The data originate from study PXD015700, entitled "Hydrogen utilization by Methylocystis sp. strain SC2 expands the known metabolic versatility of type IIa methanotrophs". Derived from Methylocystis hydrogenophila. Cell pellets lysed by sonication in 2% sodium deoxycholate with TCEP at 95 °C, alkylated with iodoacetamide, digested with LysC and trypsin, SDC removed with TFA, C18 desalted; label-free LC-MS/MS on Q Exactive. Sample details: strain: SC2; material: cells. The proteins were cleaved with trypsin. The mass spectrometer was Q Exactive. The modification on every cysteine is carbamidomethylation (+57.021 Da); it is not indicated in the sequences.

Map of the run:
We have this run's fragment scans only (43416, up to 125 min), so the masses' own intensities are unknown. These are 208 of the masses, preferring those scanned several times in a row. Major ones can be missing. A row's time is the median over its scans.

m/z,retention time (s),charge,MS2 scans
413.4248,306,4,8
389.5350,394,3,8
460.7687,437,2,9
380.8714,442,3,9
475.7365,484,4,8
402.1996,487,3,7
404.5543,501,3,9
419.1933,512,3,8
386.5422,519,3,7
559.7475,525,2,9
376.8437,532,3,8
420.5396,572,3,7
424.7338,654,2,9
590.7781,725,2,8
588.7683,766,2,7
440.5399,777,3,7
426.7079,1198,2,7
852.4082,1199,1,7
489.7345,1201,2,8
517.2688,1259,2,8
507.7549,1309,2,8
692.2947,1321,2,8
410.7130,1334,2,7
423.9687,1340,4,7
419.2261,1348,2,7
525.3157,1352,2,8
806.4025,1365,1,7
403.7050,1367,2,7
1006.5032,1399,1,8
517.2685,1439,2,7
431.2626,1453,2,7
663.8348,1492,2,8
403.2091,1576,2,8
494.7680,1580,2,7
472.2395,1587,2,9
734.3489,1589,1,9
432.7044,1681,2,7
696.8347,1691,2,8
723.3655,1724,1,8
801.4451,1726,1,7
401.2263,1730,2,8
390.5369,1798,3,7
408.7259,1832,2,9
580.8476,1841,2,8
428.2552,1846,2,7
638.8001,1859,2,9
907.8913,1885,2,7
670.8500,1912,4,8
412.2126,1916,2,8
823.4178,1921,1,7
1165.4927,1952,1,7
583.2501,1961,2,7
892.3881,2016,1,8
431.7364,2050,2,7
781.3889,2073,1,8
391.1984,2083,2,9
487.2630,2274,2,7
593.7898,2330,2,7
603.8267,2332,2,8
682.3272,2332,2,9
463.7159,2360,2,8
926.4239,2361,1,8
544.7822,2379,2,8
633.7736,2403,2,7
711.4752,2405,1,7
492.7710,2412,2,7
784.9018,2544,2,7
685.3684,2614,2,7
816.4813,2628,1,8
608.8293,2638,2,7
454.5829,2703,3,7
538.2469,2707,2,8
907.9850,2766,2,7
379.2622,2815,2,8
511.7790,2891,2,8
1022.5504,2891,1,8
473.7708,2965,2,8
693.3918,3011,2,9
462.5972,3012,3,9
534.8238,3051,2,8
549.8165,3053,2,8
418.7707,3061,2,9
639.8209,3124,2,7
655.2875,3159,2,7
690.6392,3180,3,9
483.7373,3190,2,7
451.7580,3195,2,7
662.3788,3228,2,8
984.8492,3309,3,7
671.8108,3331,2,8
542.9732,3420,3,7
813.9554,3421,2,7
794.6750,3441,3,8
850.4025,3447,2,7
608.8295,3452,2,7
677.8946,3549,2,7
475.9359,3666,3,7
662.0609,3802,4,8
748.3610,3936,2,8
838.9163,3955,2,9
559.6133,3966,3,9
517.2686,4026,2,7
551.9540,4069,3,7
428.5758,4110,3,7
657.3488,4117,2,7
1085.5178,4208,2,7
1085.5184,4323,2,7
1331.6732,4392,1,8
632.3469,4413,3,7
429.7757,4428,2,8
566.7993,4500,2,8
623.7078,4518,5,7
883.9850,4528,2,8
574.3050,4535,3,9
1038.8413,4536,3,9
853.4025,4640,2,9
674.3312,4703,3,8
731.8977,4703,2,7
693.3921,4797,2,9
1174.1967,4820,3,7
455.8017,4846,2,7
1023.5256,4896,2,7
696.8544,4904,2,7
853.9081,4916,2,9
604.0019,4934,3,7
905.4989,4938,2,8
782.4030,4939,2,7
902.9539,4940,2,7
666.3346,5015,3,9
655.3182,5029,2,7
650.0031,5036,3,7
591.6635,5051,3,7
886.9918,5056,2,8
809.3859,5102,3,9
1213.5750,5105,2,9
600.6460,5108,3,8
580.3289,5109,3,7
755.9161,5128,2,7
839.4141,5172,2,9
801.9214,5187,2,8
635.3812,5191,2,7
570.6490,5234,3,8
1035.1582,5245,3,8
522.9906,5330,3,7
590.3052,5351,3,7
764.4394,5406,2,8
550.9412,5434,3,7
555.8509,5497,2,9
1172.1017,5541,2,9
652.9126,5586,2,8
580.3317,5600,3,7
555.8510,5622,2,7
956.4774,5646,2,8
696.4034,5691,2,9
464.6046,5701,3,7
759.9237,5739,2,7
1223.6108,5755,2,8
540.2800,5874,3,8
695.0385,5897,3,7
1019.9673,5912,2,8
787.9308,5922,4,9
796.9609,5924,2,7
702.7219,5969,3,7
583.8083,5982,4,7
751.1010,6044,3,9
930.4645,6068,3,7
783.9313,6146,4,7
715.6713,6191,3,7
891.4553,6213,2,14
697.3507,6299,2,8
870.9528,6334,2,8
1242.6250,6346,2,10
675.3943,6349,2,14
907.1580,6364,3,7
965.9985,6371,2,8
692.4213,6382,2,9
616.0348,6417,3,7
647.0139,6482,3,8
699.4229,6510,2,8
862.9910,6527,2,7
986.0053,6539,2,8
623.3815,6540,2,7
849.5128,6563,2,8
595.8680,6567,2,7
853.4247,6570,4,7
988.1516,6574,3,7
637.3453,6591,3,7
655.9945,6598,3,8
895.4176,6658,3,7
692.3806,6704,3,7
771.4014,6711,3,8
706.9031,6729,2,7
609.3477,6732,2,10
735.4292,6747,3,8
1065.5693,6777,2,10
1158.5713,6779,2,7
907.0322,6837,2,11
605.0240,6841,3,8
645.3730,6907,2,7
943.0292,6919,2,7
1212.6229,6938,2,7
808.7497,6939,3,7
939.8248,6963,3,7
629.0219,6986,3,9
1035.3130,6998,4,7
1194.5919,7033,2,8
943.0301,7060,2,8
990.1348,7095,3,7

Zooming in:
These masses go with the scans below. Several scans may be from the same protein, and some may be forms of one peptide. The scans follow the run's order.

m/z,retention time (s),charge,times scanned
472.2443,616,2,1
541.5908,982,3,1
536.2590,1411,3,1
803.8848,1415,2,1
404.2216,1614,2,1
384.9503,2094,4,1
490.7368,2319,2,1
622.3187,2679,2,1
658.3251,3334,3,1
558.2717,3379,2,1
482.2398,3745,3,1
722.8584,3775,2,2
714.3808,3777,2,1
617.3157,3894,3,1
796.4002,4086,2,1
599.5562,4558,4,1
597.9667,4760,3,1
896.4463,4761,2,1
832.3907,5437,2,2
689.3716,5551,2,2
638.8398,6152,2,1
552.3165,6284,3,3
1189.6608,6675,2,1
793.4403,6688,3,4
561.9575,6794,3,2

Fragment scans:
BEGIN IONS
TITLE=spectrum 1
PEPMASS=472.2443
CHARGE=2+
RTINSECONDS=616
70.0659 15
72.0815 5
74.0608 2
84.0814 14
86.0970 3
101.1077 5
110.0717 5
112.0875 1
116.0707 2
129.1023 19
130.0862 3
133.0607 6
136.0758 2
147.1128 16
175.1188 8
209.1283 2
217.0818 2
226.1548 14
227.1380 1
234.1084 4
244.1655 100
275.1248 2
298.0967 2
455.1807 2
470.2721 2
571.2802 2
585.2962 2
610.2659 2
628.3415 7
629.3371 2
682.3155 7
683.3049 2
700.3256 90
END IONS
Peptide: EALRDDPK (confident, 99%)
From: Tetratricopeptide repeat protein (F7D13_05225, A0ABX6ENP2, Methylocystis rosea)
Interpreted peaks: 70.0659 Imm-P; 84.0814 Imm-K-NH3; 86.0970 Imm-L/I; 101.1077 Imm-K; 112.0875 Imm-R-NH3; 129.1023 y1-H2O; 130.0862 y1-NH3; 147.1128 y1; 226.1548 y2-H2O; 227.1380 y2-NH3; 244.1655 y2; 470.2721 b4; 585.2962 b5; 682.3155 b6-H2O; 683.3049 b6-NH3; 700.3256 b6

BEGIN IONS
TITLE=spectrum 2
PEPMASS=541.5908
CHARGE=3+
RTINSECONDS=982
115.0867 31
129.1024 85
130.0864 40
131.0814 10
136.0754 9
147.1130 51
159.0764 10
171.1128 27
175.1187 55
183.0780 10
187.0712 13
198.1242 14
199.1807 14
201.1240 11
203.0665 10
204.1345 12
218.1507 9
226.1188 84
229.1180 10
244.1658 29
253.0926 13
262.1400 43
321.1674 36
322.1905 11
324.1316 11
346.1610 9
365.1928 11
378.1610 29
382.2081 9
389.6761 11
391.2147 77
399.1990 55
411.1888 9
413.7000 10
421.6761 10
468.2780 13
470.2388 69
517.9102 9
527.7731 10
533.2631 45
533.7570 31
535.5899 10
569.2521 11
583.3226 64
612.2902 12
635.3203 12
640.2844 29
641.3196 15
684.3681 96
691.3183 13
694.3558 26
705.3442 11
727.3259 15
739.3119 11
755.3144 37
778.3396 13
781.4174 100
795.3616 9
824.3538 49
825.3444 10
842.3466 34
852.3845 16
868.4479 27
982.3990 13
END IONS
Peptide: INHGM[+15.9949]SDAPTLAHDK (confident, 99%)
From: Tetratricopeptide repeat protein (F7D13_05225, A0ABX6ENP2, Methylocystis rosea)
Interpreted peaks: 129.1024 y1-H2O; 130.0864 y1-NH3; 147.1130 y1; 159.0764 int. DA-CO; 187.0712 int. DA; 203.0665 int. SD; 253.0926 int. HD; 262.1400 y2; 322.1905 int. LAH; 324.1316 int. AHD; 365.1928 b3; 382.2081 y7-H2O++; 391.2147 y7++; 399.1990 y3; 421.6761 b8++; 470.2388 y4; 535.5899 p-H2O+++; 569.2521 b5; 583.3226 y5; 684.3681 y6; 781.4174 y7; 842.3466 b8

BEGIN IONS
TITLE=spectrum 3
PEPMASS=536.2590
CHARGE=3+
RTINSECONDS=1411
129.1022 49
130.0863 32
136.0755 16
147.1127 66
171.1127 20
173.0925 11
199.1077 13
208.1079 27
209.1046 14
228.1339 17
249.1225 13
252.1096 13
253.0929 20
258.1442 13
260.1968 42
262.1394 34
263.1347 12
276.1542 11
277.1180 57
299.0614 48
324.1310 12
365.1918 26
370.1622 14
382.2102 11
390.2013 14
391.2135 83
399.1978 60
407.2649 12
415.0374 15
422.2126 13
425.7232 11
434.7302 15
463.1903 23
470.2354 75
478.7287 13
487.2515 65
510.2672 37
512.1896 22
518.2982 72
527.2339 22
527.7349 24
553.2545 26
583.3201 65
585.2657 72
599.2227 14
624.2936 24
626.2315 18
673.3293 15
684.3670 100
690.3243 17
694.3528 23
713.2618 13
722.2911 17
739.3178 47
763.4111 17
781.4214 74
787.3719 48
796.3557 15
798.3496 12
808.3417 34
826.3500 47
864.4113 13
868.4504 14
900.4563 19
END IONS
Compared with scan 2, this peptide measures about 16.00 Da lighter. The peaks in common include scan 2's y1, y2, y3, y4, y5, y6, y7 and y7++. Shifted by that mass: scan 2's b5 to 553.2545, b8 to 826.3500.
Peptide: INHGMSDAPTLAHDK (confident, 99%)
From: Tetratricopeptide repeat protein (F7D13_05225, A0ABX6ENP2, Methylocystis rosea)
Interpreted peaks: 129.1022 y1-H2O; 130.0863 y1-NH3; 147.1127 y1; 171.1127 int. PT-CO; 199.1077 int. PT; 209.1046 int. AH; 228.1339 b2; 252.1096 int. NH; 253.0929 int. HD; 262.1394 y2; 324.1310 int. AHD; 365.1918 b3; 382.2102 y7-H2O++; 391.2135 y7++; 399.1978 y3; 422.2126 b4; 470.2354 y4; 553.2545 b5; 583.3201 y5; 684.3670 y6; 690.3243 y13++; 763.4111 y7-H2O; 781.4214 y7; 808.3417 b8-H2O; 826.3500 b8
Looks chimeric with: ATINYPHEK (2+, m/z 536.77): 173.0925 b2; 276.1542 y2; 510.2672 y4; 673.3293 y5; 787.3719 y6; 900.4563 y7

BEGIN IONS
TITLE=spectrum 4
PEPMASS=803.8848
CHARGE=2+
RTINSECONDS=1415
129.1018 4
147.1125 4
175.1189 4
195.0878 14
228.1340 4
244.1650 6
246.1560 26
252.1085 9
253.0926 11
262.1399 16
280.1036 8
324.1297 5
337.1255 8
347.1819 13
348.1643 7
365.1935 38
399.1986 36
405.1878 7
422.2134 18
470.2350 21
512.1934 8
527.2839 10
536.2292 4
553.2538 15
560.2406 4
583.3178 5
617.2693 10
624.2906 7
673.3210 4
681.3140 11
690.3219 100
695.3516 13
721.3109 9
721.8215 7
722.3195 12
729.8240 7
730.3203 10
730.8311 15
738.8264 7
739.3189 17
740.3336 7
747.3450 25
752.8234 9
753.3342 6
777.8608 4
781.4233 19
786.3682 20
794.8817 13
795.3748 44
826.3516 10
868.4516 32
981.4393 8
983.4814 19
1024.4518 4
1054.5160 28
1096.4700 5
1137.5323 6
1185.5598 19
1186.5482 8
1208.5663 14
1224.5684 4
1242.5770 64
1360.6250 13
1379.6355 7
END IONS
Same neutral mass as scan 3, in a different charge state and at about the same time. Shared peaks include scan 3's b8, y1, y2, y3, y4, y5, y7 and y13++.
Peptide: INHGMSDAPTLAHDK (confident, 99%)
From: Tetratricopeptide repeat protein (F7D13_05225, A0ABX6ENP2, Methylocystis rosea)
Interpreted peaks: 129.1018 y1-H2O; 147.1125 y1; 195.0878 int. HG; 228.1340 b2; 252.1085 int. NH; 253.0926 int. HD; 262.1399 y2; 324.1297 int. AHD; 347.1819 b3-H2O; 348.1643 b3-NH3; 365.1935 b3; 399.1986 y3; 405.1878 b4-NH3; 422.2134 b4; 470.2350 y4; 536.2292 b5-NH3; 553.2538 b5; 583.3178 y5; 673.3210 b13++; 681.3140 y13-H2O++; 690.3219 y13++; 721.8215 b14-H2O++; 722.3195 b14-NH3++; 730.8311 b14++; 738.8264 y14-NH3++; 747.3450 y14++; 781.4233 y7; 794.8817 p-H2O++; 795.3748 p-NH3++; 826.3516 b8; 1024.4518 b10; 1054.5160 y10; 1137.5323 b11; 1185.5598 y11; 1208.5663 b12; 1224.5684 y12-H2O; 1242.5770 y12; 1379.6355 y13

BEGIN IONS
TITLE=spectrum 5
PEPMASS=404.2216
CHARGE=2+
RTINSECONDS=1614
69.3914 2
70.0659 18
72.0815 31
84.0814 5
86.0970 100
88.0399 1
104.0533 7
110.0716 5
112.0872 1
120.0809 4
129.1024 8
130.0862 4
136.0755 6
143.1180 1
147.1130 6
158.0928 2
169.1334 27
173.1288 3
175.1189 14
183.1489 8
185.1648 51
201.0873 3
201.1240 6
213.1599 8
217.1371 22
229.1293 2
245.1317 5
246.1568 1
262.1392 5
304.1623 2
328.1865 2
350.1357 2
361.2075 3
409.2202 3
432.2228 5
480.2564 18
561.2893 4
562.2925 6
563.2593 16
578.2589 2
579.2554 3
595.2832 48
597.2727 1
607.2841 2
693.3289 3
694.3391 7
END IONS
Peptide: LVDAYAR (confident, 99%)
From: Tetratricopeptide repeat protein (F7D13_05225, A0ABX6ENP2, Methylocystis rosea)
Interpreted peaks: 72.0815 Imm-V; 86.0970 Imm-L/I; 88.0399 Imm-D; 112.0872 Imm-R-NH3; 136.0755 Imm-Y; 158.0928 y1-NH3; 175.1189 y1; 185.1648 a2; 213.1599 b2; 229.1293 y2-NH3; 246.1568 y2; 328.1865 b3; 350.1357 int. DAY; 409.2202 y3; 480.2564 y4; 562.2925 b5; 578.2589 y5-NH3; 595.2832 y5

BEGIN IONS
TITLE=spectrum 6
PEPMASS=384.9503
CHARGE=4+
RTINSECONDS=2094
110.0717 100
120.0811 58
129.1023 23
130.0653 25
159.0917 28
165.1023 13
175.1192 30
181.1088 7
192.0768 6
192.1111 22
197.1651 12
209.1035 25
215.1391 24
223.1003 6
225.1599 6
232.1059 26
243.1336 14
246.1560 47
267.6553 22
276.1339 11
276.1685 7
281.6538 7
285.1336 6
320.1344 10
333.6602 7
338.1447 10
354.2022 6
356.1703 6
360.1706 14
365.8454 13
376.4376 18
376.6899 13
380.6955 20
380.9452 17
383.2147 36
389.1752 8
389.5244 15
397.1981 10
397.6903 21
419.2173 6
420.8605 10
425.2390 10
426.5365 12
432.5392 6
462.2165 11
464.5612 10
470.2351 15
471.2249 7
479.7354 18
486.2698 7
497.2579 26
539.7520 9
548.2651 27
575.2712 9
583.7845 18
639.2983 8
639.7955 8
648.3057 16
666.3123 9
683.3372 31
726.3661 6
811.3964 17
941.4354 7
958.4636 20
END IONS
Peptide: KLEAHFQWNHAR (confident, 99%)
From: Tetratricopeptide repeat protein (F7D13_05225, A0ABX6ENP2, Methylocystis rosea)
Interpreted peaks: 110.0717 Imm-H; 120.0811 Imm-F; 159.0917 Imm-W; 175.1192 y1; 181.1088 int. AH-CO; 192.1111 y3++; 209.1035 int. AH; 215.1391 int. LE-CO; 225.1599 b2-NH3; 243.1336 int. LE; 246.1560 y2; 276.1339 int. FQ; 281.6538 b5-NH3++; 285.1336 int. HF; 320.1344 int. EAH-H2O; 333.6602 y5-NH3++; 338.1447 int. EAH; 354.2022 b3-NH3; 356.1703 int. AHF; 365.8454 y8+++; 380.6955 p-NH3++++; 380.9452 p-NH3++++ iso1; 383.2147 y3; 389.5244 y9+++; 397.6903 y6-NH3++; 419.2173 b7-NH3++; 425.2390 b4-NH3; 432.5392 y10+++; 462.2165 int. FQW; 470.2351 y11+++; 471.2249 y7-NH3++; 479.7354 y7++; 497.2579 y4; 539.7520 y8-NH3++; 548.2651 y8++; 575.2712 y9-NH3++; 583.7845 y9++; 639.2983 y10-H2O++; 639.7955 y10-NH3++; 648.3057 y10++; 666.3123 y5-NH3; 683.3372 y5; 811.3964 y6; 941.4354 y7-NH3; 958.4636 y7

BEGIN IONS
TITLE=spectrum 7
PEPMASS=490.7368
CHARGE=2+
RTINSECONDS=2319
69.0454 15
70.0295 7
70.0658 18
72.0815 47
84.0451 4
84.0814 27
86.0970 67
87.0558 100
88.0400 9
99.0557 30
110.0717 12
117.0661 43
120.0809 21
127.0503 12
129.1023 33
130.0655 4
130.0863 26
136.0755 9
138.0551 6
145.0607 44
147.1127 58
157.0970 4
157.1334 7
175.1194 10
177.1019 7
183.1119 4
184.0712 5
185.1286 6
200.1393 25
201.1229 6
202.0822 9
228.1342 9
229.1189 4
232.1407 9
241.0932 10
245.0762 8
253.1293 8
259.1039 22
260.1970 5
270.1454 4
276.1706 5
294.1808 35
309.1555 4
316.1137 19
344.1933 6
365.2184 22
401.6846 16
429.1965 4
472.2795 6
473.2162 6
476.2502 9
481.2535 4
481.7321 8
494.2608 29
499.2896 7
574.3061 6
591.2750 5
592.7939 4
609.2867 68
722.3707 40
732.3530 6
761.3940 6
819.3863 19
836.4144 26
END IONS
Peptide: GSNLDEAFK (confident, 99%)
From: Tetratricopeptide repeat protein (F7D13_05225, A0ABX6ENP2, Methylocystis rosea)
Interpreted peaks: 84.0451 Imm-E-H2O; 84.0814 Imm-K-NH3; 86.0970 Imm-L/I; 87.0558 Imm-N; 88.0400 Imm-D; 117.0661 a2; 120.0809 Imm-F; 127.0503 b2-H2O; 129.1023 y1-H2O; 130.0863 y1-NH3; 145.0607 b2; 147.1127 y1; 184.0712 int. SN-H2O; 200.1393 int. NL-CO; 201.1229 int. LD-CO; 202.0822 int. SN; 228.1342 int. NL; 229.1189 int. LD; 241.0932 b3-H2O; 245.0762 int. DE; 259.1039 b3; 276.1706 y2-H2O; 294.1808 y2; 316.1137 int. DEA; 365.2184 y3; 429.1965 int. LDEA; 476.2502 y4-H2O; 481.7321 p-H2O++; 494.2608 y4; 591.2750 y5-H2O; 609.2867 y5; 722.3707 y6; 819.3863 y7-NH3; 836.4144 y7

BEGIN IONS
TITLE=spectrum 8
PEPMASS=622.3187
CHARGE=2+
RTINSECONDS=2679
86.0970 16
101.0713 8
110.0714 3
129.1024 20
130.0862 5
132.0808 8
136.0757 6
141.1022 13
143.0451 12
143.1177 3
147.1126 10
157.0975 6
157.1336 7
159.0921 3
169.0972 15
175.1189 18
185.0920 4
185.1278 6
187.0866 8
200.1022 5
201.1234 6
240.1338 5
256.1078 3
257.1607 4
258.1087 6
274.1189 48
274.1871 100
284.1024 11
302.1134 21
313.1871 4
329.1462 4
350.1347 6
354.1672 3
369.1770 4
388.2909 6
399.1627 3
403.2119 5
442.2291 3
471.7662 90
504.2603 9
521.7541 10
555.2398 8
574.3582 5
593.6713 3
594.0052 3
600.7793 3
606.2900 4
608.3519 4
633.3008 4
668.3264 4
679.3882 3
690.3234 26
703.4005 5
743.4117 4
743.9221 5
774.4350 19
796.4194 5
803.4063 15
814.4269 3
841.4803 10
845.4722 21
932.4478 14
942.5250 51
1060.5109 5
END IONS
Peptide: DWPAAEADLKK (confident, 99%)
From: Tetratricopeptide repeat protein (F7D13_05225, A0ABX6ENP2, Methylocystis rosea)
Interpreted peaks: 86.0970 Imm-L/I; 129.1024 y1-H2O; 130.0862 y1-NH3; 141.1022 int. PA-CO; 147.1126 y1; 159.0921 Imm-W; 169.0972 int. PA; 240.1338 int. PAA; 274.1189 a2; 284.1024 b2-H2O; 302.1134 b2; 369.1770 int. PAAE; 388.2909 y3; 399.1627 b3; 471.7662 y9++; 555.2398 int. PAAEAD; 574.3582 y5; 703.4005 y6; 774.4350 y7; 845.4722 y8; 942.5250 y9

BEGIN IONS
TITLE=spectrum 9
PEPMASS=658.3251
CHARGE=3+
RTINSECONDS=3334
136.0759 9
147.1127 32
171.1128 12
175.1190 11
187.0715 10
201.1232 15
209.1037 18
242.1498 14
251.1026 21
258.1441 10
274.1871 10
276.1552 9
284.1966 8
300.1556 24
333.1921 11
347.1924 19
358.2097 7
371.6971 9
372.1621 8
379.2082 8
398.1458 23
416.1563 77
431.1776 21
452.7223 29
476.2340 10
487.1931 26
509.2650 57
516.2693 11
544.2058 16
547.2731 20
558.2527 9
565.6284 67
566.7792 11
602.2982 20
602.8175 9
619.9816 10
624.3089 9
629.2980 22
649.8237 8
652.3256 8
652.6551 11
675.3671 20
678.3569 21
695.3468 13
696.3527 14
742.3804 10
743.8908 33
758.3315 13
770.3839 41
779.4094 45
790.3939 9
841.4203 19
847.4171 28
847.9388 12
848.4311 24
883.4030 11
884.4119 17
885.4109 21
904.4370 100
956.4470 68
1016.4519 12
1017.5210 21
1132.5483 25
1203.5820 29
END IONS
Peptide: DYHAGLIADLGGDKAEAEK (confident, 99%)
From: Tetratricopeptide repeat protein (F7D13_05225, A0ABX6ENP2, Methylocystis rosea)
Interpreted peaks: 136.0759 Imm-Y; 147.1127 y1; 187.0715 int. AD; 209.1037 int. HA; 242.1498 int. AGL; 251.1026 a2; 258.1441 y2-H2O; 276.1552 y2; 284.1966 int. GLI; 347.1924 y3; 379.2082 int. HAGL; 398.1458 b3-H2O; 416.1563 b3; 452.7223 y9++; 476.2340 y4; 487.1931 b4; 509.2650 y10++; 547.2731 y5; 565.6284 y17+++; 566.7792 y11++; 602.2982 y12++; 619.9816 y18+++; 652.3256 p-H2O+++; 652.6551 p-NH3+++; 675.3671 y6; 743.8908 y15++; 770.3839 b7; 779.4094 y16++; 790.3939 y7; 841.4203 b8; 847.4171 y8; 847.9388 y17++; 904.4370 y9; 956.4470 b9; 1017.5210 y10; 1132.5483 y11; 1203.5820 y12
Looks chimeric with: LGEMGMASSFQR (2+, m/z 657.30): 171.1128 b2; 175.1190 y1; 300.1556 b3; 624.3089 y5; 695.3468 y6; 883.4030 y8

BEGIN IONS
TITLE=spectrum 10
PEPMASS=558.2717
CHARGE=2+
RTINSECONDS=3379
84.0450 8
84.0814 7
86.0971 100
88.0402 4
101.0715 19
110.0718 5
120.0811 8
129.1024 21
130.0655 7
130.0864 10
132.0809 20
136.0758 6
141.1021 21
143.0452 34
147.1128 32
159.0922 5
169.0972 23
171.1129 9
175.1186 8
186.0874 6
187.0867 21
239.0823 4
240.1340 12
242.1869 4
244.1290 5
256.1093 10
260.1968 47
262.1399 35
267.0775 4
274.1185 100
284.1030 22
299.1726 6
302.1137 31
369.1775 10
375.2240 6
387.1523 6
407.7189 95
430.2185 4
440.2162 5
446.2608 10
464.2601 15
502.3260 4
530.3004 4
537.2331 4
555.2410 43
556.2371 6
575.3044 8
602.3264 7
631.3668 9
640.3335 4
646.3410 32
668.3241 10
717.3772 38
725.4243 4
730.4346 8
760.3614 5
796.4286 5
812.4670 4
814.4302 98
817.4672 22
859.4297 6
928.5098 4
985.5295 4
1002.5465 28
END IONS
Compared with scan 8, this peptide measures about 128.09 Da lighter. The peaks in common include scan 8's b2 and y1. Moved by the same mass: that scan's y3 to 260.1968 (y2 here), y5 to 446.2608 (y4 here), y6 to 575.3044 (y5 here), y7 to 646.3410 (y6 here), y8 to 717.3772 (y7 here).
Peptide: DWPAAEADLK (confident, 99%)
From: Tetratricopeptide repeat protein (F7D13_05225, A0ABX6ENP2, Methylocystis rosea)
Interpreted peaks: 84.0450 Imm-E-H2O; 84.0814 Imm-K-NH3; 86.0971 Imm-L/I; 88.0402 a1; 129.1024 y1-H2O; 130.0864 y1-NH3; 141.1021 int. PA-CO; 147.1128 y1; 159.0922 Imm-W; 169.0972 int. PA; 240.1340 int. PAA; 242.1869 y2-H2O; 260.1968 y2; 274.1185 a2; 284.1030 b2-H2O; 302.1137 b2; 369.1775 int. PAAE; 375.2240 y3; 387.1523 int. AEAD; 407.7189 y8++; 440.2162 int. PAAEA; 446.2608 y4; 555.2410 int. PAAEAD; 575.3044 y5; 646.3410 y6; 717.3772 y7; 814.4302 y8

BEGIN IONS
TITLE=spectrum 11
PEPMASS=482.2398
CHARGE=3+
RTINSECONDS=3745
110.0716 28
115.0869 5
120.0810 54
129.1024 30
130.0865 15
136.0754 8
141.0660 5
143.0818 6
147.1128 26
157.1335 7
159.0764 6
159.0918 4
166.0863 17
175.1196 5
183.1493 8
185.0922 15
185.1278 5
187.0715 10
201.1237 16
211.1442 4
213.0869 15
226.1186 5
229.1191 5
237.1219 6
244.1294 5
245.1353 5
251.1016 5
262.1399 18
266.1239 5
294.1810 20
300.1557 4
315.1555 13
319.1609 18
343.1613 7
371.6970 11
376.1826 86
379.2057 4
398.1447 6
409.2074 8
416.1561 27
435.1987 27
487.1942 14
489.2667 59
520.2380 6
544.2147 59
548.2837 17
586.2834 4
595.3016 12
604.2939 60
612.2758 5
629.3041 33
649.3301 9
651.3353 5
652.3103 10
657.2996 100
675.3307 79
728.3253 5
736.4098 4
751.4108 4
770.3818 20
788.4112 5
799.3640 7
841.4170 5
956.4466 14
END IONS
Relative to scan 9, this peptide measures about 528.26 Da lighter. The peaks in common include scan 9's b3, b4, b7, b8, b9 and y1. Moved by the same mass, divided by the ion's charge: scan 9's y7 to 262.1399 (y2 here), y8 to 319.1609 (y3 here), y9 to 376.1826 (y4 here), y10 to 489.2667 (y5 here), y10++ to 245.1353 (y5++ here).
Peptide: DYHAGLIADLGGDK (confident, 99%)
From: Tetratricopeptide repeat protein (F7D13_05225, A0ABX6ENP2, Methylocystis rosea)
Interpreted peaks: 110.0716 Imm-H; 129.1024 y1-H2O; 130.0865 y1-NH3; 136.0754 Imm-Y; 147.1128 y1; 157.1335 int. IA-CO; 159.0764 int. AD-CO; 185.1278 int. IA; 187.0715 int. AD; 201.1237 int. DL-CO; 229.1191 int. DL; 244.1294 y2-H2O; 245.1353 y5++; 251.1016 a2; 262.1399 y2; 266.1239 int. HAG; 300.1557 int. IAD; 319.1609 y3; 343.1613 int. DLGG; 376.1826 y4; 379.2057 int. HAGL; 398.1447 b3-H2O; 416.1561 b3; 487.1942 b4; 489.2667 y5; 544.2147 b5; 586.2834 y6-H2O; 604.2939 y6; 629.3041 a6; 657.2996 b6; 675.3307 y7; 770.3818 b7; 788.4112 y8; 841.4170 b8; 956.4466 b9

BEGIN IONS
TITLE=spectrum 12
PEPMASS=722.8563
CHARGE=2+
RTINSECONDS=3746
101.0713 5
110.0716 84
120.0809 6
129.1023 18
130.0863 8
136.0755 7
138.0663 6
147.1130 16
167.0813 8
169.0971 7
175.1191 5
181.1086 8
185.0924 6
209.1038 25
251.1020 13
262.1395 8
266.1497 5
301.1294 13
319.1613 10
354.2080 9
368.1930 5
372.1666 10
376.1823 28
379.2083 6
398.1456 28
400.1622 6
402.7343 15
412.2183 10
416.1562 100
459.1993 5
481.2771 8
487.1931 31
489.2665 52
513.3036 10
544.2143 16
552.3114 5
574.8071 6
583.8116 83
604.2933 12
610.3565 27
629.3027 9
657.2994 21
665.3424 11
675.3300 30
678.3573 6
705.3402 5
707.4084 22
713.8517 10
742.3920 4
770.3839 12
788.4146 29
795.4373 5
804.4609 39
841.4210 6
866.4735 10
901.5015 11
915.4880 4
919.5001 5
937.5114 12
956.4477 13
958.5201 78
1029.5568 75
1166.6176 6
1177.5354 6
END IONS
Same neutral mass as scan 11, in a different charge state and at about the same time. Recurring here: that scan's y1, y2, y3, y4, y5, y6, y7 and y8.
Peptide: DYHAGLIADLGGDK (confident, 99%)
From: Tetratricopeptide repeat protein (F7D13_05225, A0ABX6ENP2, Methylocystis rosea)
Interpreted peaks: 110.0716 Imm-H; 129.1023 y1-H2O; 130.0863 y1-NH3; 136.0755 Imm-Y; 147.1130 y1; 181.1086 int. HA-CO; 209.1038 int. HA; 251.1020 a2; 262.1395 y2; 301.1294 int. YH; 319.1613 y3; 372.1666 int. YHA; 376.1823 y4; 379.2083 int. HAGL; 398.1456 b3-H2O; 416.1562 b3; 459.1993 a4; 487.1931 b4; 489.2665 y5; 544.2143 b5; 574.8071 y12-H2O++; 583.8116 y12++; 604.2933 y6; 629.3027 a6; 657.2994 b6; 665.3424 y13++; 675.3300 y7; 713.8517 p-H2O++; 742.3920 a7; 770.3839 b7; 788.4146 y8; 841.4210 b8; 901.5015 y9; 956.4477 b9; 958.5201 y10; 1029.5568 y11; 1166.6176 y12

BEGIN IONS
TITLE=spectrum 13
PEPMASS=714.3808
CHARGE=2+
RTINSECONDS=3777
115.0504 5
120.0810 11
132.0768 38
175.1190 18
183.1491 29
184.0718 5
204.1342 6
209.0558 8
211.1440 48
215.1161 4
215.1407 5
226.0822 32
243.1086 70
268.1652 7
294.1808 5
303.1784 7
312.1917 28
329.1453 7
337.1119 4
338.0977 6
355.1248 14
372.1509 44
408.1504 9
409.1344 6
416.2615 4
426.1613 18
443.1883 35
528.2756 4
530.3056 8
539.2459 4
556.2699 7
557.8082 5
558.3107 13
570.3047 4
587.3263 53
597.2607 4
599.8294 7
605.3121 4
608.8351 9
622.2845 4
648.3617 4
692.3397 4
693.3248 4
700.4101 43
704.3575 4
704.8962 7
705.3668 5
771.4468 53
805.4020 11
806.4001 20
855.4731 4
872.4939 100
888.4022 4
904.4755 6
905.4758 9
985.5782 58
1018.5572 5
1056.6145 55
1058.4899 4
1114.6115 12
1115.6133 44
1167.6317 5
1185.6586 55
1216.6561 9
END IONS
Peptide: NQEALTALGNLQR (confident, 99%)
From: Tetratricopeptide repeat protein (F7D13_05225, A0ABX6ENP2, Methylocystis rosea)
Interpreted peaks: 175.1190 y1; 215.1161 a2; 215.1407 int. LT; 226.0822 b2-NH3; 243.1086 b2; 303.1784 y2; 329.1453 int. QEA; 355.1248 b3-NH3; 372.1509 b3; 416.2615 y3; 426.1613 b4-NH3; 443.1883 b4; 528.2756 a5; 530.3056 y4; 539.2459 b5-NH3; 556.2699 b5; 570.3047 y5-NH3; 587.3263 y5; 648.3617 y12-H2O++; 700.4101 y6; 771.4468 y7; 855.4731 y8-NH3; 872.4939 y8; 985.5782 y9; 1056.6145 y10; 1185.6586 y11

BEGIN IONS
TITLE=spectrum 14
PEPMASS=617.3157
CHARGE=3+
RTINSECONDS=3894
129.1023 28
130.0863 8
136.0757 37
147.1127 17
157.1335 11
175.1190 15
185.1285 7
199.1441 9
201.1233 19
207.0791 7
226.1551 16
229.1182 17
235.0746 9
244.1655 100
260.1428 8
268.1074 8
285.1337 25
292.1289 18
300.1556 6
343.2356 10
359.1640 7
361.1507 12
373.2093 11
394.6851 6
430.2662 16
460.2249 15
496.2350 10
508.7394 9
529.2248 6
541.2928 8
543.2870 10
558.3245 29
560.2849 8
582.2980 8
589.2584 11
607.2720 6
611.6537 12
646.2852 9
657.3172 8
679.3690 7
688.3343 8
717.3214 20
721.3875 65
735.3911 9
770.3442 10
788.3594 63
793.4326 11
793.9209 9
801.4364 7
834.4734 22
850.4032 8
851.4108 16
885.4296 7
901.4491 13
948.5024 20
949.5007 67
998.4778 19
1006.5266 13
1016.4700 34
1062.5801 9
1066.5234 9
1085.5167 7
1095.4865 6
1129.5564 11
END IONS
Peptide: MKQEEAAIDLYQSVPK (confident, 99%)
From: Tetratricopeptide repeat protein (F7D13_05225, A0ABX6ENP2, Methylocystis rosea)
Interpreted peaks: 129.1023 y1-H2O; 130.0863 y1-NH3; 136.0757 Imm-Y; 147.1127 y1; 157.1335 int. AI-CO; 185.1285 int. AI; 201.1233 int. ID-CO; 226.1551 y2-H2O; 229.1182 int. ID; 244.1655 y2; 260.1428 b2; 292.1289 int. YQ; 300.1556 int. AID; 343.2356 y3; 359.1640 b6++; 394.6851 b7++; 430.2662 y4; 508.7394 b9++; 541.2928 y5-NH3; 558.3245 y5; 646.2852 b5; 717.3214 b6; 721.3875 y6; 770.3442 b7-H2O; 788.3594 b7; 834.4734 y7; 901.4491 b8; 949.5007 y8; 1016.4700 b9; 1062.5801 y9; 1129.5564 b10

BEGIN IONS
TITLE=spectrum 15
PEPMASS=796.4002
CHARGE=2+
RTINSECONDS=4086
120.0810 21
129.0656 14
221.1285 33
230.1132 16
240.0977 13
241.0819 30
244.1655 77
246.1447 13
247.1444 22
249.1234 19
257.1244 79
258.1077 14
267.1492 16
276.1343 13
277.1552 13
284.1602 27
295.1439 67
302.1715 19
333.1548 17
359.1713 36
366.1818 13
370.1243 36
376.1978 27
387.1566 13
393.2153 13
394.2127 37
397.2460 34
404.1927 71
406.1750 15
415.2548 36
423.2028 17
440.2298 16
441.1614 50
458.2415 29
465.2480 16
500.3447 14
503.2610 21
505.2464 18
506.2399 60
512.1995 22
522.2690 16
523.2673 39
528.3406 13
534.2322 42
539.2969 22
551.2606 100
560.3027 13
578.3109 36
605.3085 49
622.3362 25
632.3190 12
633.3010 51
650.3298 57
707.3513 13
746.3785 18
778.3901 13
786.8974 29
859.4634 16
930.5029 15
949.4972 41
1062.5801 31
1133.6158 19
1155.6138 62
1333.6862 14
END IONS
Peptide: QEEAAIDLYQSVPK via the M+1 peak (probable, 85%)
From: Tetratricopeptide repeat protein (F7D13_05225, A0ABX6ENP2, Methylocystis rosea)
Interpreted peaks: 230.1132 a2; 240.0977 b2-H2O; 241.0819 b2-NH3; 244.1655 y2; 258.1077 b2; 284.1602 int. SVP; 370.1243 b3-NH3; 441.1614 b4-NH3; 512.1995 b5-NH3; 786.8974 p-H2O++; 949.4972 y8; 1062.5801 y9; 1133.6158 y10; 1333.6862 y12

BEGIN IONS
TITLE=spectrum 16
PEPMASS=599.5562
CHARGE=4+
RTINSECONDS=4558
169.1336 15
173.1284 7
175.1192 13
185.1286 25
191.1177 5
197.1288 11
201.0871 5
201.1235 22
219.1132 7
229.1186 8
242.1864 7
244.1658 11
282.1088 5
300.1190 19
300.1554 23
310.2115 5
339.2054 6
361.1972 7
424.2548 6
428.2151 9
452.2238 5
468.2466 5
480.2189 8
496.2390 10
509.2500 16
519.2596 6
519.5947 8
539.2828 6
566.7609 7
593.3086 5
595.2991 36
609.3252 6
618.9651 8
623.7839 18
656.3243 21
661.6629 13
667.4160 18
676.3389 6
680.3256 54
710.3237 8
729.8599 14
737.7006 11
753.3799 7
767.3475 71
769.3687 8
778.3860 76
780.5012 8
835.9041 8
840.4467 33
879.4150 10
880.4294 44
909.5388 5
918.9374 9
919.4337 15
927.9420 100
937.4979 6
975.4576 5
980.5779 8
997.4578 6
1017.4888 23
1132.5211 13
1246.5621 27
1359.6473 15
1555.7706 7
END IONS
Peptide: AIDLKPSDPVINDHLGDAYWR (confident, 99%)
From: Tetratricopeptide repeat protein (F7D13_05225, A0ABX6ENP2, Methylocystis rosea)
Interpreted peaks: 169.1336 int. PV-CO; 175.1192 y1; 185.1286 b2; 197.1288 int. PV; 201.1235 int. ID-CO; 229.1186 int. ID; 242.1864 int. LK; 282.1088 int. PSD-H2O; 300.1190 int. PSD; 300.1554 b3; 310.2115 int. PVI; 361.1972 y2; 424.2548 int. PVIN; 428.2151 int. KPSD; 480.2189 int. INDH; 496.2390 int. PSDPV; 509.2500 y8++; 519.2596 y13+++; 519.5947 y13+++ iso1; 539.2828 int. PVIND; 566.7609 y9++; 595.2991 y4; 609.3252 int. PSDPVI; 618.9651 y16+++; 623.7839 y10++; 661.6629 y17+++; 676.3389 int. PVINDH; 680.3256 y11++; 710.3237 y5; 729.8599 y12++; 737.7006 y19+++; 767.3475 y6; 778.3860 y13++; 835.9041 y14++; 840.4467 b8; 879.4150 y15++; 880.4294 y7; 918.9374 y16-H2O++; 919.4337 y16-NH3++; 927.9420 y16++; 937.4979 b9; 1017.4888 y8; 1132.5211 y9; 1246.5621 y10; 1359.6473 y11; 1555.7706 y13

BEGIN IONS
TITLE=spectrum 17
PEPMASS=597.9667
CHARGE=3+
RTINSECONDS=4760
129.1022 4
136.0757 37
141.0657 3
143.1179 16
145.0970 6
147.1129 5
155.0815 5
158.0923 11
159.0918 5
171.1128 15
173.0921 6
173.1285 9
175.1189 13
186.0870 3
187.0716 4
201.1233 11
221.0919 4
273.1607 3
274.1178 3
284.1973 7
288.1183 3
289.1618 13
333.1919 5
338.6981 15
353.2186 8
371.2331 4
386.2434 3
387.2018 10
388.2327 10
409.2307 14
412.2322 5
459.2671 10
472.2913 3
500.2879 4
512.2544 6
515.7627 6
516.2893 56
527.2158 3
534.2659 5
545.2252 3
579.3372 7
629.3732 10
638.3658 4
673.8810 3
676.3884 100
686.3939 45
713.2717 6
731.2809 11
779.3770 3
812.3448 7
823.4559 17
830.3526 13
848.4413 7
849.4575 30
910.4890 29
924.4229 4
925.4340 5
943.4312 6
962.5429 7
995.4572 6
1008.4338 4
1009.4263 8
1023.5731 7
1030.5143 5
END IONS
Peptide: TADEGAGEVLYGLGAVGGR (confident, 99%)
From: Tetratricopeptide repeat protein (F7D13_05225, A0ABX6ENP2, Methylocystis rosea)
Interpreted peaks: 136.0757 Imm-Y; 145.0970 a2; 155.0815 b2-H2O; 158.0923 y1-NH3; 173.0921 b2; 175.1189 y1; 186.0870 int. GAG; 187.0716 int. AD; 221.0919 int. YG; 288.1183 b3; 289.1618 y3; 388.2327 y4; 459.2671 y5; 516.2893 y6; 545.2252 b6; 629.3732 y7; 686.3939 y8; 713.2717 b8-H2O; 731.2809 b8; 812.3448 b9-H2O; 830.3526 b9; 849.4575 y9; 925.4340 b10-H2O; 943.4312 b10; 962.5429 y10
Looks chimeric with: GLLSFPGLPHR (2+, m/z 597.34): 171.1128 b2; 284.1973 b3; 409.2307 y3; 579.3372 y5; 676.3884 y6; 823.4559 y7; 910.4890 y8; 1023.5731 y9

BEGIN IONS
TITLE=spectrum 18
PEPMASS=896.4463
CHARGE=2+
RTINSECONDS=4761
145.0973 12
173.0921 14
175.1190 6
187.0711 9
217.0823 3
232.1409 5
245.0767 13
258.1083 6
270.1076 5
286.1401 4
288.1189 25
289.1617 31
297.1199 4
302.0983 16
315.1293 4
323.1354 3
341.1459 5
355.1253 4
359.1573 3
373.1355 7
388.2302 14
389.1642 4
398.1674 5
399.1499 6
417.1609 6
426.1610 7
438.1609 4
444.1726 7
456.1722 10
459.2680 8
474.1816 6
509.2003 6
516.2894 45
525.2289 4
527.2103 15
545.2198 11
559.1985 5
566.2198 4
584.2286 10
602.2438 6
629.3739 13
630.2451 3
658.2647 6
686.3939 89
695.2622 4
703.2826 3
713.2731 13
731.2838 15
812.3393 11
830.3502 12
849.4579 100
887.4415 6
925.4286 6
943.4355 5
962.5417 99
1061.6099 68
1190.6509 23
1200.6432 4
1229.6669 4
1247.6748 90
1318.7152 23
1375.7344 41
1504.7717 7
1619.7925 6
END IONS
The same neutral mass as scan 17, at another charge and at about the same time. Recurring here: that scan's y3, y4, y5, y6, y7, y8, y9 and y10.
Peptide: TADEGAGEVLYGLGAVGGR (confident, 99%)
From: Tetratricopeptide repeat protein (F7D13_05225, A0ABX6ENP2, Methylocystis rosea)
Interpreted peaks: 145.0973 a2; 173.0921 b2; 175.1190 y1; 187.0711 int. AD; 217.0823 int. DE-CO; 232.1409 y2; 245.0767 int. DE; 258.1083 int. EGA; 270.1076 b3-H2O; 286.1401 int. GEV; 288.1189 b3; 289.1617 y3; 302.0983 int. DEG; 315.1293 int. EGAG; 373.1355 int. ADEG; 388.2302 y4; 389.1642 a4; 399.1499 b4-H2O; 417.1609 b4; 456.1722 b5-H2O; 459.2680 y5; 474.1816 b5; 516.2894 y6; 527.2103 b6-H2O; 545.2198 b6; 584.2286 b7-H2O; 602.2438 b7; 629.3739 y7; 686.3939 y8; 713.2731 b8-H2O; 731.2838 b8; 812.3393 b9-H2O; 830.3502 b9; 849.4579 y9; 887.4415 p-H2O++; 925.4286 b10-H2O; 943.4355 b10; 962.5417 y10; 1061.6099 y11; 1190.6509 y12; 1229.6669 y13-H2O; 1247.6748 y13; 1318.7152 y14; 1375.7344 y15; 1504.7717 y16; 1619.7925 y17

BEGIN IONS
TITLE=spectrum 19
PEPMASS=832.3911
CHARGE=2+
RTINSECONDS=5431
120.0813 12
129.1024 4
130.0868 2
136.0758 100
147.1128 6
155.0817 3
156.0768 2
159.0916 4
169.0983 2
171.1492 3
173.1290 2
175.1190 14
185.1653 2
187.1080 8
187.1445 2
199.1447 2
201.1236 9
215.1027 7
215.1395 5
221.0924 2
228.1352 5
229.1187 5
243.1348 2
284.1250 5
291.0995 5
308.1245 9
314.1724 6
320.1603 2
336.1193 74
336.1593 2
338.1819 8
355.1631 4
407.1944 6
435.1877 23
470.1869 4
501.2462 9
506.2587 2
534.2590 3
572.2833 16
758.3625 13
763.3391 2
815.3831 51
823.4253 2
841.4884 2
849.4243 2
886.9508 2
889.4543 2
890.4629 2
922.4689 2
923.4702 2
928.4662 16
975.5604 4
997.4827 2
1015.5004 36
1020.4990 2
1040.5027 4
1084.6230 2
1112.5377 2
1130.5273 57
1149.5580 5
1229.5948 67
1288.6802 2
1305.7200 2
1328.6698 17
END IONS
Peptide: DGYVVDSLGWAYYR (confident, 99%)
From: Tetratricopeptide repeat protein (F7D13_05225, A0ABX6ENP2, Methylocystis rosea)
Interpreted peaks: 136.0758 Imm-Y; 159.0916 Imm-W; 171.1492 int. VV-CO; 173.1290 int. SL-CO; 175.1190 y1; 187.1080 int. VD-CO; 199.1447 int. VV; 201.1236 int. SL; 215.1027 int. VD; 221.0924 int. GY; 308.1245 a3; 314.1724 int. VVD; 320.1603 int. GYV; 336.1193 b3; 338.1819 y2; 407.1944 a4; 435.1877 b4; 501.2462 y3; 506.2587 a5; 534.2590 b5; 572.2833 y4; 758.3625 y5; 815.3831 y6; 928.4662 y7; 997.4827 y8-H2O; 1015.5004 y8; 1130.5273 y9; 1229.5948 y10; 1328.6698 y11

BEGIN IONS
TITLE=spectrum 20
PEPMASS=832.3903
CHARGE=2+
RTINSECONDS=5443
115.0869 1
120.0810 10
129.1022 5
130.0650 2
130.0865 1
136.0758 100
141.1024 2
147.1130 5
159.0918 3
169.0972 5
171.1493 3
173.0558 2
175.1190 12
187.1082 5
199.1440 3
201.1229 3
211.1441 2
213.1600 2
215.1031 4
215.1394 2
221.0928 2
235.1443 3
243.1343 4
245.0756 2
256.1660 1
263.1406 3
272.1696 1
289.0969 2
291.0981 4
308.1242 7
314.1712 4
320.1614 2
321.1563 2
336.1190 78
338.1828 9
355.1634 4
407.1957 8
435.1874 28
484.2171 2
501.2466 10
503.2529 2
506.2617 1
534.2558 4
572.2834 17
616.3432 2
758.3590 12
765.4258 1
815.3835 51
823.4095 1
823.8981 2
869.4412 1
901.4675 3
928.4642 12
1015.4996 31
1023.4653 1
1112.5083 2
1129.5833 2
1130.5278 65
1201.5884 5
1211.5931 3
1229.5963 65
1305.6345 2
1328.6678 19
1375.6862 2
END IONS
The same precursor as scan 19 and at about the same time. Recurring here: that scan's y4, y5, y6, y7, y8, y9, y10 and y11.
Peptide: DGYVVDSLGWAYYR (confident, 99%)
From: Tetratricopeptide repeat protein (F7D13_05225, A0ABX6ENP2, Methylocystis rosea)
Interpreted peaks: 136.0758 Imm-Y; 159.0918 Imm-W; 171.1493 int. VV-CO; 173.0558 b2; 175.1190 y1; 187.1082 int. VD-CO; 199.1440 int. VV; 201.1229 int. SL; 215.1031 int. VD; 221.0928 int. GY; 235.1443 int. YV-CO; 263.1406 int. YV; 308.1242 a3; 314.1712 int. VVD; 320.1614 int. GYV; 321.1563 y2-NH3; 336.1190 b3; 338.1828 y2; 407.1957 a4; 435.1874 b4; 484.2171 y3-NH3; 501.2466 y3; 506.2617 a5; 534.2558 b5; 572.2834 y4; 758.3590 y5; 815.3835 y6; 928.4642 y7; 1015.4996 y8; 1112.5083 y9-H2O; 1130.5278 y9; 1211.5931 y10-H2O; 1229.5963 y10; 1328.6678 y11

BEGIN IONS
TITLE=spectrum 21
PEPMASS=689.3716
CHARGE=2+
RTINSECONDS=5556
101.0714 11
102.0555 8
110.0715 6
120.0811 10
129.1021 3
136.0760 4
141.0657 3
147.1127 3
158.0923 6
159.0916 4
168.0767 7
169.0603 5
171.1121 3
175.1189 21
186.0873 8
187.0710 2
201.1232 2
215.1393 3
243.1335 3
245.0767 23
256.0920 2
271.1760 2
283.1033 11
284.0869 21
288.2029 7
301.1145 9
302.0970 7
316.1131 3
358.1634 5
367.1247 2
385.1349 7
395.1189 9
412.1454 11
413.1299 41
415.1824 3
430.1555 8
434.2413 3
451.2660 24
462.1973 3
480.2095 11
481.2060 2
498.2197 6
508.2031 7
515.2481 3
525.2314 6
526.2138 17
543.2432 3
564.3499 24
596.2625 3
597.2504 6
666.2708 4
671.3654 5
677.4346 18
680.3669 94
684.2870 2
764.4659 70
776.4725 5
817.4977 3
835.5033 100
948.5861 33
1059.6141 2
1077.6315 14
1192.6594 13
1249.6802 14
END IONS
Peptide: QGDELASLIYLR (confident, 99%)
From: Tetratricopeptide repeat protein (F7D13_05225, A0ABX6ENP2, Methylocystis rosea)
Interpreted peaks: 101.0714 a1; 102.0555 Imm-E; 136.0760 Imm-Y; 158.0923 a2; 168.0767 b2-H2O; 169.0603 b2-NH3; 175.1189 y1; 186.0873 b2; 201.1232 int. SL; 215.1393 int. EL-CO; 243.1335 int. EL; 245.0767 int. DE; 271.1760 y2-NH3; 283.1033 b3-H2O; 284.0869 b3-NH3; 288.2029 y2; 301.1145 b3; 302.0970 int. GDE; 358.1634 int. DEL; 412.1454 b4-H2O; 413.1299 b4-NH3; 415.1824 int. GDEL; 430.1555 b4; 434.2413 y3-NH3; 451.2660 y3; 515.2481 a5; 525.2314 b5-H2O; 526.2138 b5-NH3; 543.2432 b5; 564.3499 y4; 596.2625 b6-H2O; 597.2504 b6-NH3; 677.4346 y5; 680.3669 p-H2O++; 684.2870 b7-NH3; 764.4659 y6; 817.4977 y7-H2O; 835.5033 y7; 948.5861 y8; 1059.6141 y9-H2O; 1077.6315 y9; 1192.6594 y10; 1249.6802 y11

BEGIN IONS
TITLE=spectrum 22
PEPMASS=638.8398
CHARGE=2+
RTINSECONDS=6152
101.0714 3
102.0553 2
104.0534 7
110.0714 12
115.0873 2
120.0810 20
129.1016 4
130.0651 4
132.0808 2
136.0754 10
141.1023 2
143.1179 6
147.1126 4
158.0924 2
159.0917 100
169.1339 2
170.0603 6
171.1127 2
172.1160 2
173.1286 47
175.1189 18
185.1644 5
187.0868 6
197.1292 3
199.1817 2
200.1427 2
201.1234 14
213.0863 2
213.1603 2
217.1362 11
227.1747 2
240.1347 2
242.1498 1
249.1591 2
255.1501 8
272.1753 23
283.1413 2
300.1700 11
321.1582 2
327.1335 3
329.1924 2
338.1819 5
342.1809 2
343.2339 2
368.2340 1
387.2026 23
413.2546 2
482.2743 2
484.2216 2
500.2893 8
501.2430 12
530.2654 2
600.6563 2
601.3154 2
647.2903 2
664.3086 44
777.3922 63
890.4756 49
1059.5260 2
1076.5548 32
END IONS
Peptide: SLWLLYYYR (confident, 99%)
From: Tetratricopeptide repeat protein (F7D13_05225, A0ABX6ENP2, Methylocystis rosea)
Interpreted peaks: 136.0754 Imm-Y; 158.0924 y1-NH3; 159.0917 Imm-W; 173.1286 a2; 175.1189 y1; 199.1817 int. LL-CO; 201.1234 b2; 227.1747 int. LL; 272.1753 int. LW-CO; 300.1700 int. LW; 321.1582 y2-NH3; 327.1335 int. YY; 338.1819 y2; 387.2026 b3; 413.2546 int. LWL; 482.2743 b4-H2O; 484.2216 y3-NH3; 500.2893 b4; 501.2430 y3; 530.2654 y7-NH3++; 664.3086 y4; 777.3922 y5; 890.4756 y6; 1059.5260 y7-NH3; 1076.5548 y7

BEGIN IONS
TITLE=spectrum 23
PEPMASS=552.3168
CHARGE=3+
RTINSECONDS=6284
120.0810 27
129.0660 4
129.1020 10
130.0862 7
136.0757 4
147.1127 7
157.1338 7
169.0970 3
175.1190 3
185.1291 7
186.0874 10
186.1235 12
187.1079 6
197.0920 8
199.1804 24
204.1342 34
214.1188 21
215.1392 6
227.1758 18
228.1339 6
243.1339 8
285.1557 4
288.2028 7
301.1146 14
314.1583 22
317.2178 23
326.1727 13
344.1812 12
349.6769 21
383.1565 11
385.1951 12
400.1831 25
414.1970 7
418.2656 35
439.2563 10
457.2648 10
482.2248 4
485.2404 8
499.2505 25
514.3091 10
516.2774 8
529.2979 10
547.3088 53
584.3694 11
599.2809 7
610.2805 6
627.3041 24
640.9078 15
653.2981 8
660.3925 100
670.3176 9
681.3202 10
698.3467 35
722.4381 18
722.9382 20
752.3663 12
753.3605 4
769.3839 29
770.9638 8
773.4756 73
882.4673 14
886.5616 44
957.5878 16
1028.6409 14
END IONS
Peptide: VNADVQAALLLETLGK (possible, 60%); or VNADVQAALILETIGK (unlikely, 35%)
From: Tetratricopeptide repeat protein (F7D13_05225, A0ABX6ENP2, Methylocystis rosea)
Interpreted peaks (top candidate): 129.1020 y1-H2O; 130.0862 y1-NH3; 147.1127 y1; 157.1338 int. AL-CO; 185.1291 int. AL; 186.0874 int. NA; 186.1235 a2; 187.1079 y2-NH3; 197.0920 b2-NH3; 199.1804 int. LL-CO; 204.1342 y2; 214.1188 b2; 215.1392 int. TL; 227.1758 int. LL; 228.1339 int. VQ; 243.1339 int. LE; 285.1557 b3; 301.1146 int. NAD; 317.2178 y3; 326.1727 int. LET-H2O; 344.1812 int. LET; 383.1565 b4-NH3; 400.1831 b4; 414.1970 int. ADVQ; 418.2656 y4; 457.2648 int. LLET; 482.2248 b5-NH3; 499.2505 b5; 529.2979 y5-H2O; 547.3088 y5; 610.2805 b6-NH3; 627.3041 b6; 660.3925 y6; 681.3202 b7-NH3; 698.3467 b7; 769.3839 b8; 773.4756 y7; 882.4673 b9; 886.5616 y8; 1028.6409 y10

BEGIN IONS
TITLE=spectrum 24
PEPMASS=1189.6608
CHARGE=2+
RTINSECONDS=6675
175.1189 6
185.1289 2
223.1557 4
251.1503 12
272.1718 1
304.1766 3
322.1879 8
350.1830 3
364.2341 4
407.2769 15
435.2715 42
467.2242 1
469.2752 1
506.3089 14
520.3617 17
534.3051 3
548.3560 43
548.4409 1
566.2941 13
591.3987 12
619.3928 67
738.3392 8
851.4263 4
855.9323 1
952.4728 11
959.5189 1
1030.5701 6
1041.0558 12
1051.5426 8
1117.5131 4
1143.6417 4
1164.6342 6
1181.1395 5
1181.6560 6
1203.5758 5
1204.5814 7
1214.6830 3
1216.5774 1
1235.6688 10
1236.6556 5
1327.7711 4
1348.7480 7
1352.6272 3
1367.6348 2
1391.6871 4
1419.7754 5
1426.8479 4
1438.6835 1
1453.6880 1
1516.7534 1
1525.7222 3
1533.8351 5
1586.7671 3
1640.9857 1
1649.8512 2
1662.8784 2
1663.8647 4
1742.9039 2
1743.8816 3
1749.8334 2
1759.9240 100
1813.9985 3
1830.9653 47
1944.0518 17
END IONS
Peptide: LALHLAPENALAIVTLGDVYER (confident, 99%)
From: Tetratricopeptide repeat protein (F7D13_05225, A0ABX6ENP2, Methylocystis rosea)
Interpreted peaks: 175.1189 y1; 185.1289 b2; 223.1557 int. LH-CO; 251.1503 int. LH; 322.1879 int. ALH; 364.2341 int. LHL; 407.2769 a4; 435.2715 b4; 467.2242 y3; 520.3617 a5; 548.3560 b5; 566.2941 y4; 591.3987 a6; 619.3928 b6; 738.3392 y6; 851.4263 y7; 952.4728 y8; 959.5189 b9; 1030.5701 b10; 1041.0558 y19++; 1051.5426 y9; 1143.6417 b11; 1164.6342 y10; 1181.1395 p-NH3++; 1214.6830 b12; 1235.6688 y11; 1327.7711 b13; 1348.7480 y12; 1419.7754 y13; 1426.8479 b14; 1533.8351 y14; 1640.9857 b16; 1662.8784 y15; 1742.9039 y16-NH3; 1759.9240 y16; 1830.9653 y17; 1944.0518 y18

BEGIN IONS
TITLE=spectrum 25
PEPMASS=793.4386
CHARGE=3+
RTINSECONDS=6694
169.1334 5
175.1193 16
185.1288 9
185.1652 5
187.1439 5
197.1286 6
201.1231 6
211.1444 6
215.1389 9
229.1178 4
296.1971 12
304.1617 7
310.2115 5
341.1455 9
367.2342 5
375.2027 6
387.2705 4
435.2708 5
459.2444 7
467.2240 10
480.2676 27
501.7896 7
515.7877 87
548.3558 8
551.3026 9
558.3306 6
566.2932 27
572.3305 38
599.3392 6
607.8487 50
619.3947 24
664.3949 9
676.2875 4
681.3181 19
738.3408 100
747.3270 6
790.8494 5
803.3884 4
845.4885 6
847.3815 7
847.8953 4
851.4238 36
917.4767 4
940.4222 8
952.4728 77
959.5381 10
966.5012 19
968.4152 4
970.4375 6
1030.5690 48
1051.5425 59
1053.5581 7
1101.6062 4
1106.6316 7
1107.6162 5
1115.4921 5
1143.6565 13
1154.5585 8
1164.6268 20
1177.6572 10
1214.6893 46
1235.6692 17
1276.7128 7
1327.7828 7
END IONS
The same neutral mass as scan 24, in a different charge state and at about the same time. Shared peaks include scan 24's y3, y4, y6, y7, y8, y9, y10 and y11.
Peptide: LALHLAPENALAIVTLGDVYER (confident, 99%)
From: Tetratricopeptide repeat protein (F7D13_05225, A0ABX6ENP2, Methylocystis rosea)
Interpreted peaks: 175.1193 y1; 185.1288 b2; 187.1439 int. TL-CO; 197.1286 int. TL-H2O; 201.1231 int. VT; 215.1389 int. TL; 304.1617 y2; 341.1455 int. PEN; 435.2708 b4; 467.2240 y3; 480.2676 b9++; 515.7877 b10++; 548.3558 b5; 566.2932 y4; 572.3305 b11++; 599.3392 b12-NH3++; 607.8487 b12++; 619.3947 b6; 664.3949 b13++; 681.3181 y5; 738.3408 y6; 845.4885 b8; 851.4238 y7; 952.4728 y8; 959.5381 b9; 1030.5690 b10; 1051.5425 y9; 1143.6565 b11; 1164.6268 y10; 1214.6893 b12; 1235.6692 y11; 1327.7828 b13

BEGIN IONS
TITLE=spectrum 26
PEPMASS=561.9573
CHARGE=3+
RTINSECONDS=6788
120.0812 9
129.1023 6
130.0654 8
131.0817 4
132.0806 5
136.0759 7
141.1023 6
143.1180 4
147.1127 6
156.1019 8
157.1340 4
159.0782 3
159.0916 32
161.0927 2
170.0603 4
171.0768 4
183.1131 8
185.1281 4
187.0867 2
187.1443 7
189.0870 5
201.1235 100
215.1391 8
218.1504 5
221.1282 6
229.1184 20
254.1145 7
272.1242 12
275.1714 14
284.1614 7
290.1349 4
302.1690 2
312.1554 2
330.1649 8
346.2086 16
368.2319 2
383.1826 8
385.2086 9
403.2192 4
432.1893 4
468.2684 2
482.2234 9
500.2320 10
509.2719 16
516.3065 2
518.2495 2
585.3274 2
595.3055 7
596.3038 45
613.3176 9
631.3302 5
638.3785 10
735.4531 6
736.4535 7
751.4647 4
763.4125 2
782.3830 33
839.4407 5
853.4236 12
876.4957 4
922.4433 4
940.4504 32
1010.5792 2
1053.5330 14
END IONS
Peptide: DITSTLLSAWSYAGAK (confident, 99%)
From: Tetratricopeptide repeat protein (F7D13_05225, A0ABX6ENP2, Methylocystis rosea)
Interpreted peaks: 129.1023 y1-H2O; 131.0817 int. SA-CO; 136.0759 Imm-Y; 147.1127 y1; 159.0782 int. SA; 159.0916 Imm-W; 161.0927 int. TS-CO; 171.0768 int. TS-H2O; 187.1443 int. IT-CO; 189.0870 int. TS; 201.1235 a2; 215.1391 int. IT; 218.1504 y2; 229.1184 b2; 272.1242 int. TST-H2O; 275.1714 y3; 290.1349 int. TST; 302.1690 a3; 312.1554 b3-H2O; 330.1649 b3; 346.2086 y4; 383.1826 y7-NH3++; 403.2192 int. ITST; 432.1893 int. SAWS; 500.2320 b5-H2O; 509.2719 y5; 518.2495 b5; 596.3038 y6; 613.3176 b6-H2O; 631.3302 b6; 782.3830 y7; 853.4236 y8; 922.4433 y9-H2O; 940.4504 y9; 1053.5330 y10

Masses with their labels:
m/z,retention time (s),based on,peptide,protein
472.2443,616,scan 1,EALRDDPK,Tetratricopeptide repeat protein (A0ABX6ENP2)
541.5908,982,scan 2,INHGM[+15.9949]SDAPTLAHDK,Tetratricopeptide repeat protein (A0ABX6ENP2)
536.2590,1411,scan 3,INHGMSDAPTLAHDK,Tetratricopeptide repeat protein (A0ABX6ENP2)
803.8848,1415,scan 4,INHGMSDAPTLAHDK,Tetratricopeptide repeat protein (A0ABX6ENP2)
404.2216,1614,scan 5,LVDAYAR,Tetratricopeptide repeat protein (A0ABX6ENP2)
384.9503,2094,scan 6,KLEAHFQWNHAR,Tetratricopeptide repeat protein (A0ABX6ENP2)
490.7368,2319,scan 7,GSNLDEAFK,Tetratricopeptide repeat protein (A0ABX6ENP2)
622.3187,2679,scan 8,DWPAAEADLKK,Tetratricopeptide repeat protein (A0ABX6ENP2)
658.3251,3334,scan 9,DYHAGLIADLGGDKAEAEK,Tetratricopeptide repeat protein (A0ABX6ENP2)
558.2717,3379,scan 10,DWPAAEADLK,Tetratricopeptide repeat protein (A0ABX6ENP2)
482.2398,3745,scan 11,DYHAGLIADLGGDK,Tetratricopeptide repeat protein (A0ABX6ENP2)
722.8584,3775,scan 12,DYHAGLIADLGGDK,Tetratricopeptide repeat protein (A0ABX6ENP2)
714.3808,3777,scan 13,NQEALTALGNLQR,Tetratricopeptide repeat protein (A0ABX6ENP2)
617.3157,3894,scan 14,MKQEEAAIDLYQSVPK,Tetratricopeptide repeat protein (A0ABX6ENP2)
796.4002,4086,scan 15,QEEAAIDLYQSVPK via the M+1 peak,Tetratricopeptide repeat protein (A0ABX6ENP2)
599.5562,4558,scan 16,AIDLKPSDPVINDHLGDAYWR,Tetratricopeptide repeat protein (A0ABX6ENP2)
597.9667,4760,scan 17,TADEGAGEVLYGLGAVGGR,Tetratricopeptide repeat protein (A0ABX6ENP2)
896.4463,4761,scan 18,TADEGAGEVLYGLGAVGGR,Tetratricopeptide repeat protein (A0ABX6ENP2)
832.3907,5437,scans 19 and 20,DGYVVDSLGWAYYR,Tetratricopeptide repeat protein (A0ABX6ENP2)
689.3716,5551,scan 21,QGDELASLIYLR,Tetratricopeptide repeat protein (A0ABX6ENP2)
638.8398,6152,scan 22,SLWLLYYYR,Tetratricopeptide repeat protein (A0ABX6ENP2)
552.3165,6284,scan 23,VNADVQAALLLETLGK (I or L uncertain),Tetratricopeptide repeat protein (A0ABX6ENP2)
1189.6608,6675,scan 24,LALHLAPENALAIVTLGDVYER,Tetratricopeptide repeat protein (A0ABX6ENP2)
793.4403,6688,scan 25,LALHLAPENALAIVTLGDVYER,Tetratricopeptide repeat protein (A0ABX6ENP2)
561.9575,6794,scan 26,DITSTLLSAWSYAGAK,Tetratricopeptide repeat protein (A0ABX6ENP2)

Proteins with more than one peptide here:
- Scans 1, 2, 3, 4, 5, 6, 7, 8, 9, 10, 11, 12, 13, 14, 15, 16, 17, 18, 19, 20, 21, 22, 23, 24, 25 and 26: 20 peptides of Tetratricopeptide repeat protein (F7D13_05225, A0ABX6ENP2, Methylocystis rosea). These scans cover residues 59-66, 135-150, 172-190, 205-211, 258-326, 332-347, 365-377, 402-410, 419-429, 452-460, 472-485, 499-519, 523-534 and 550-564 of its 570 residues.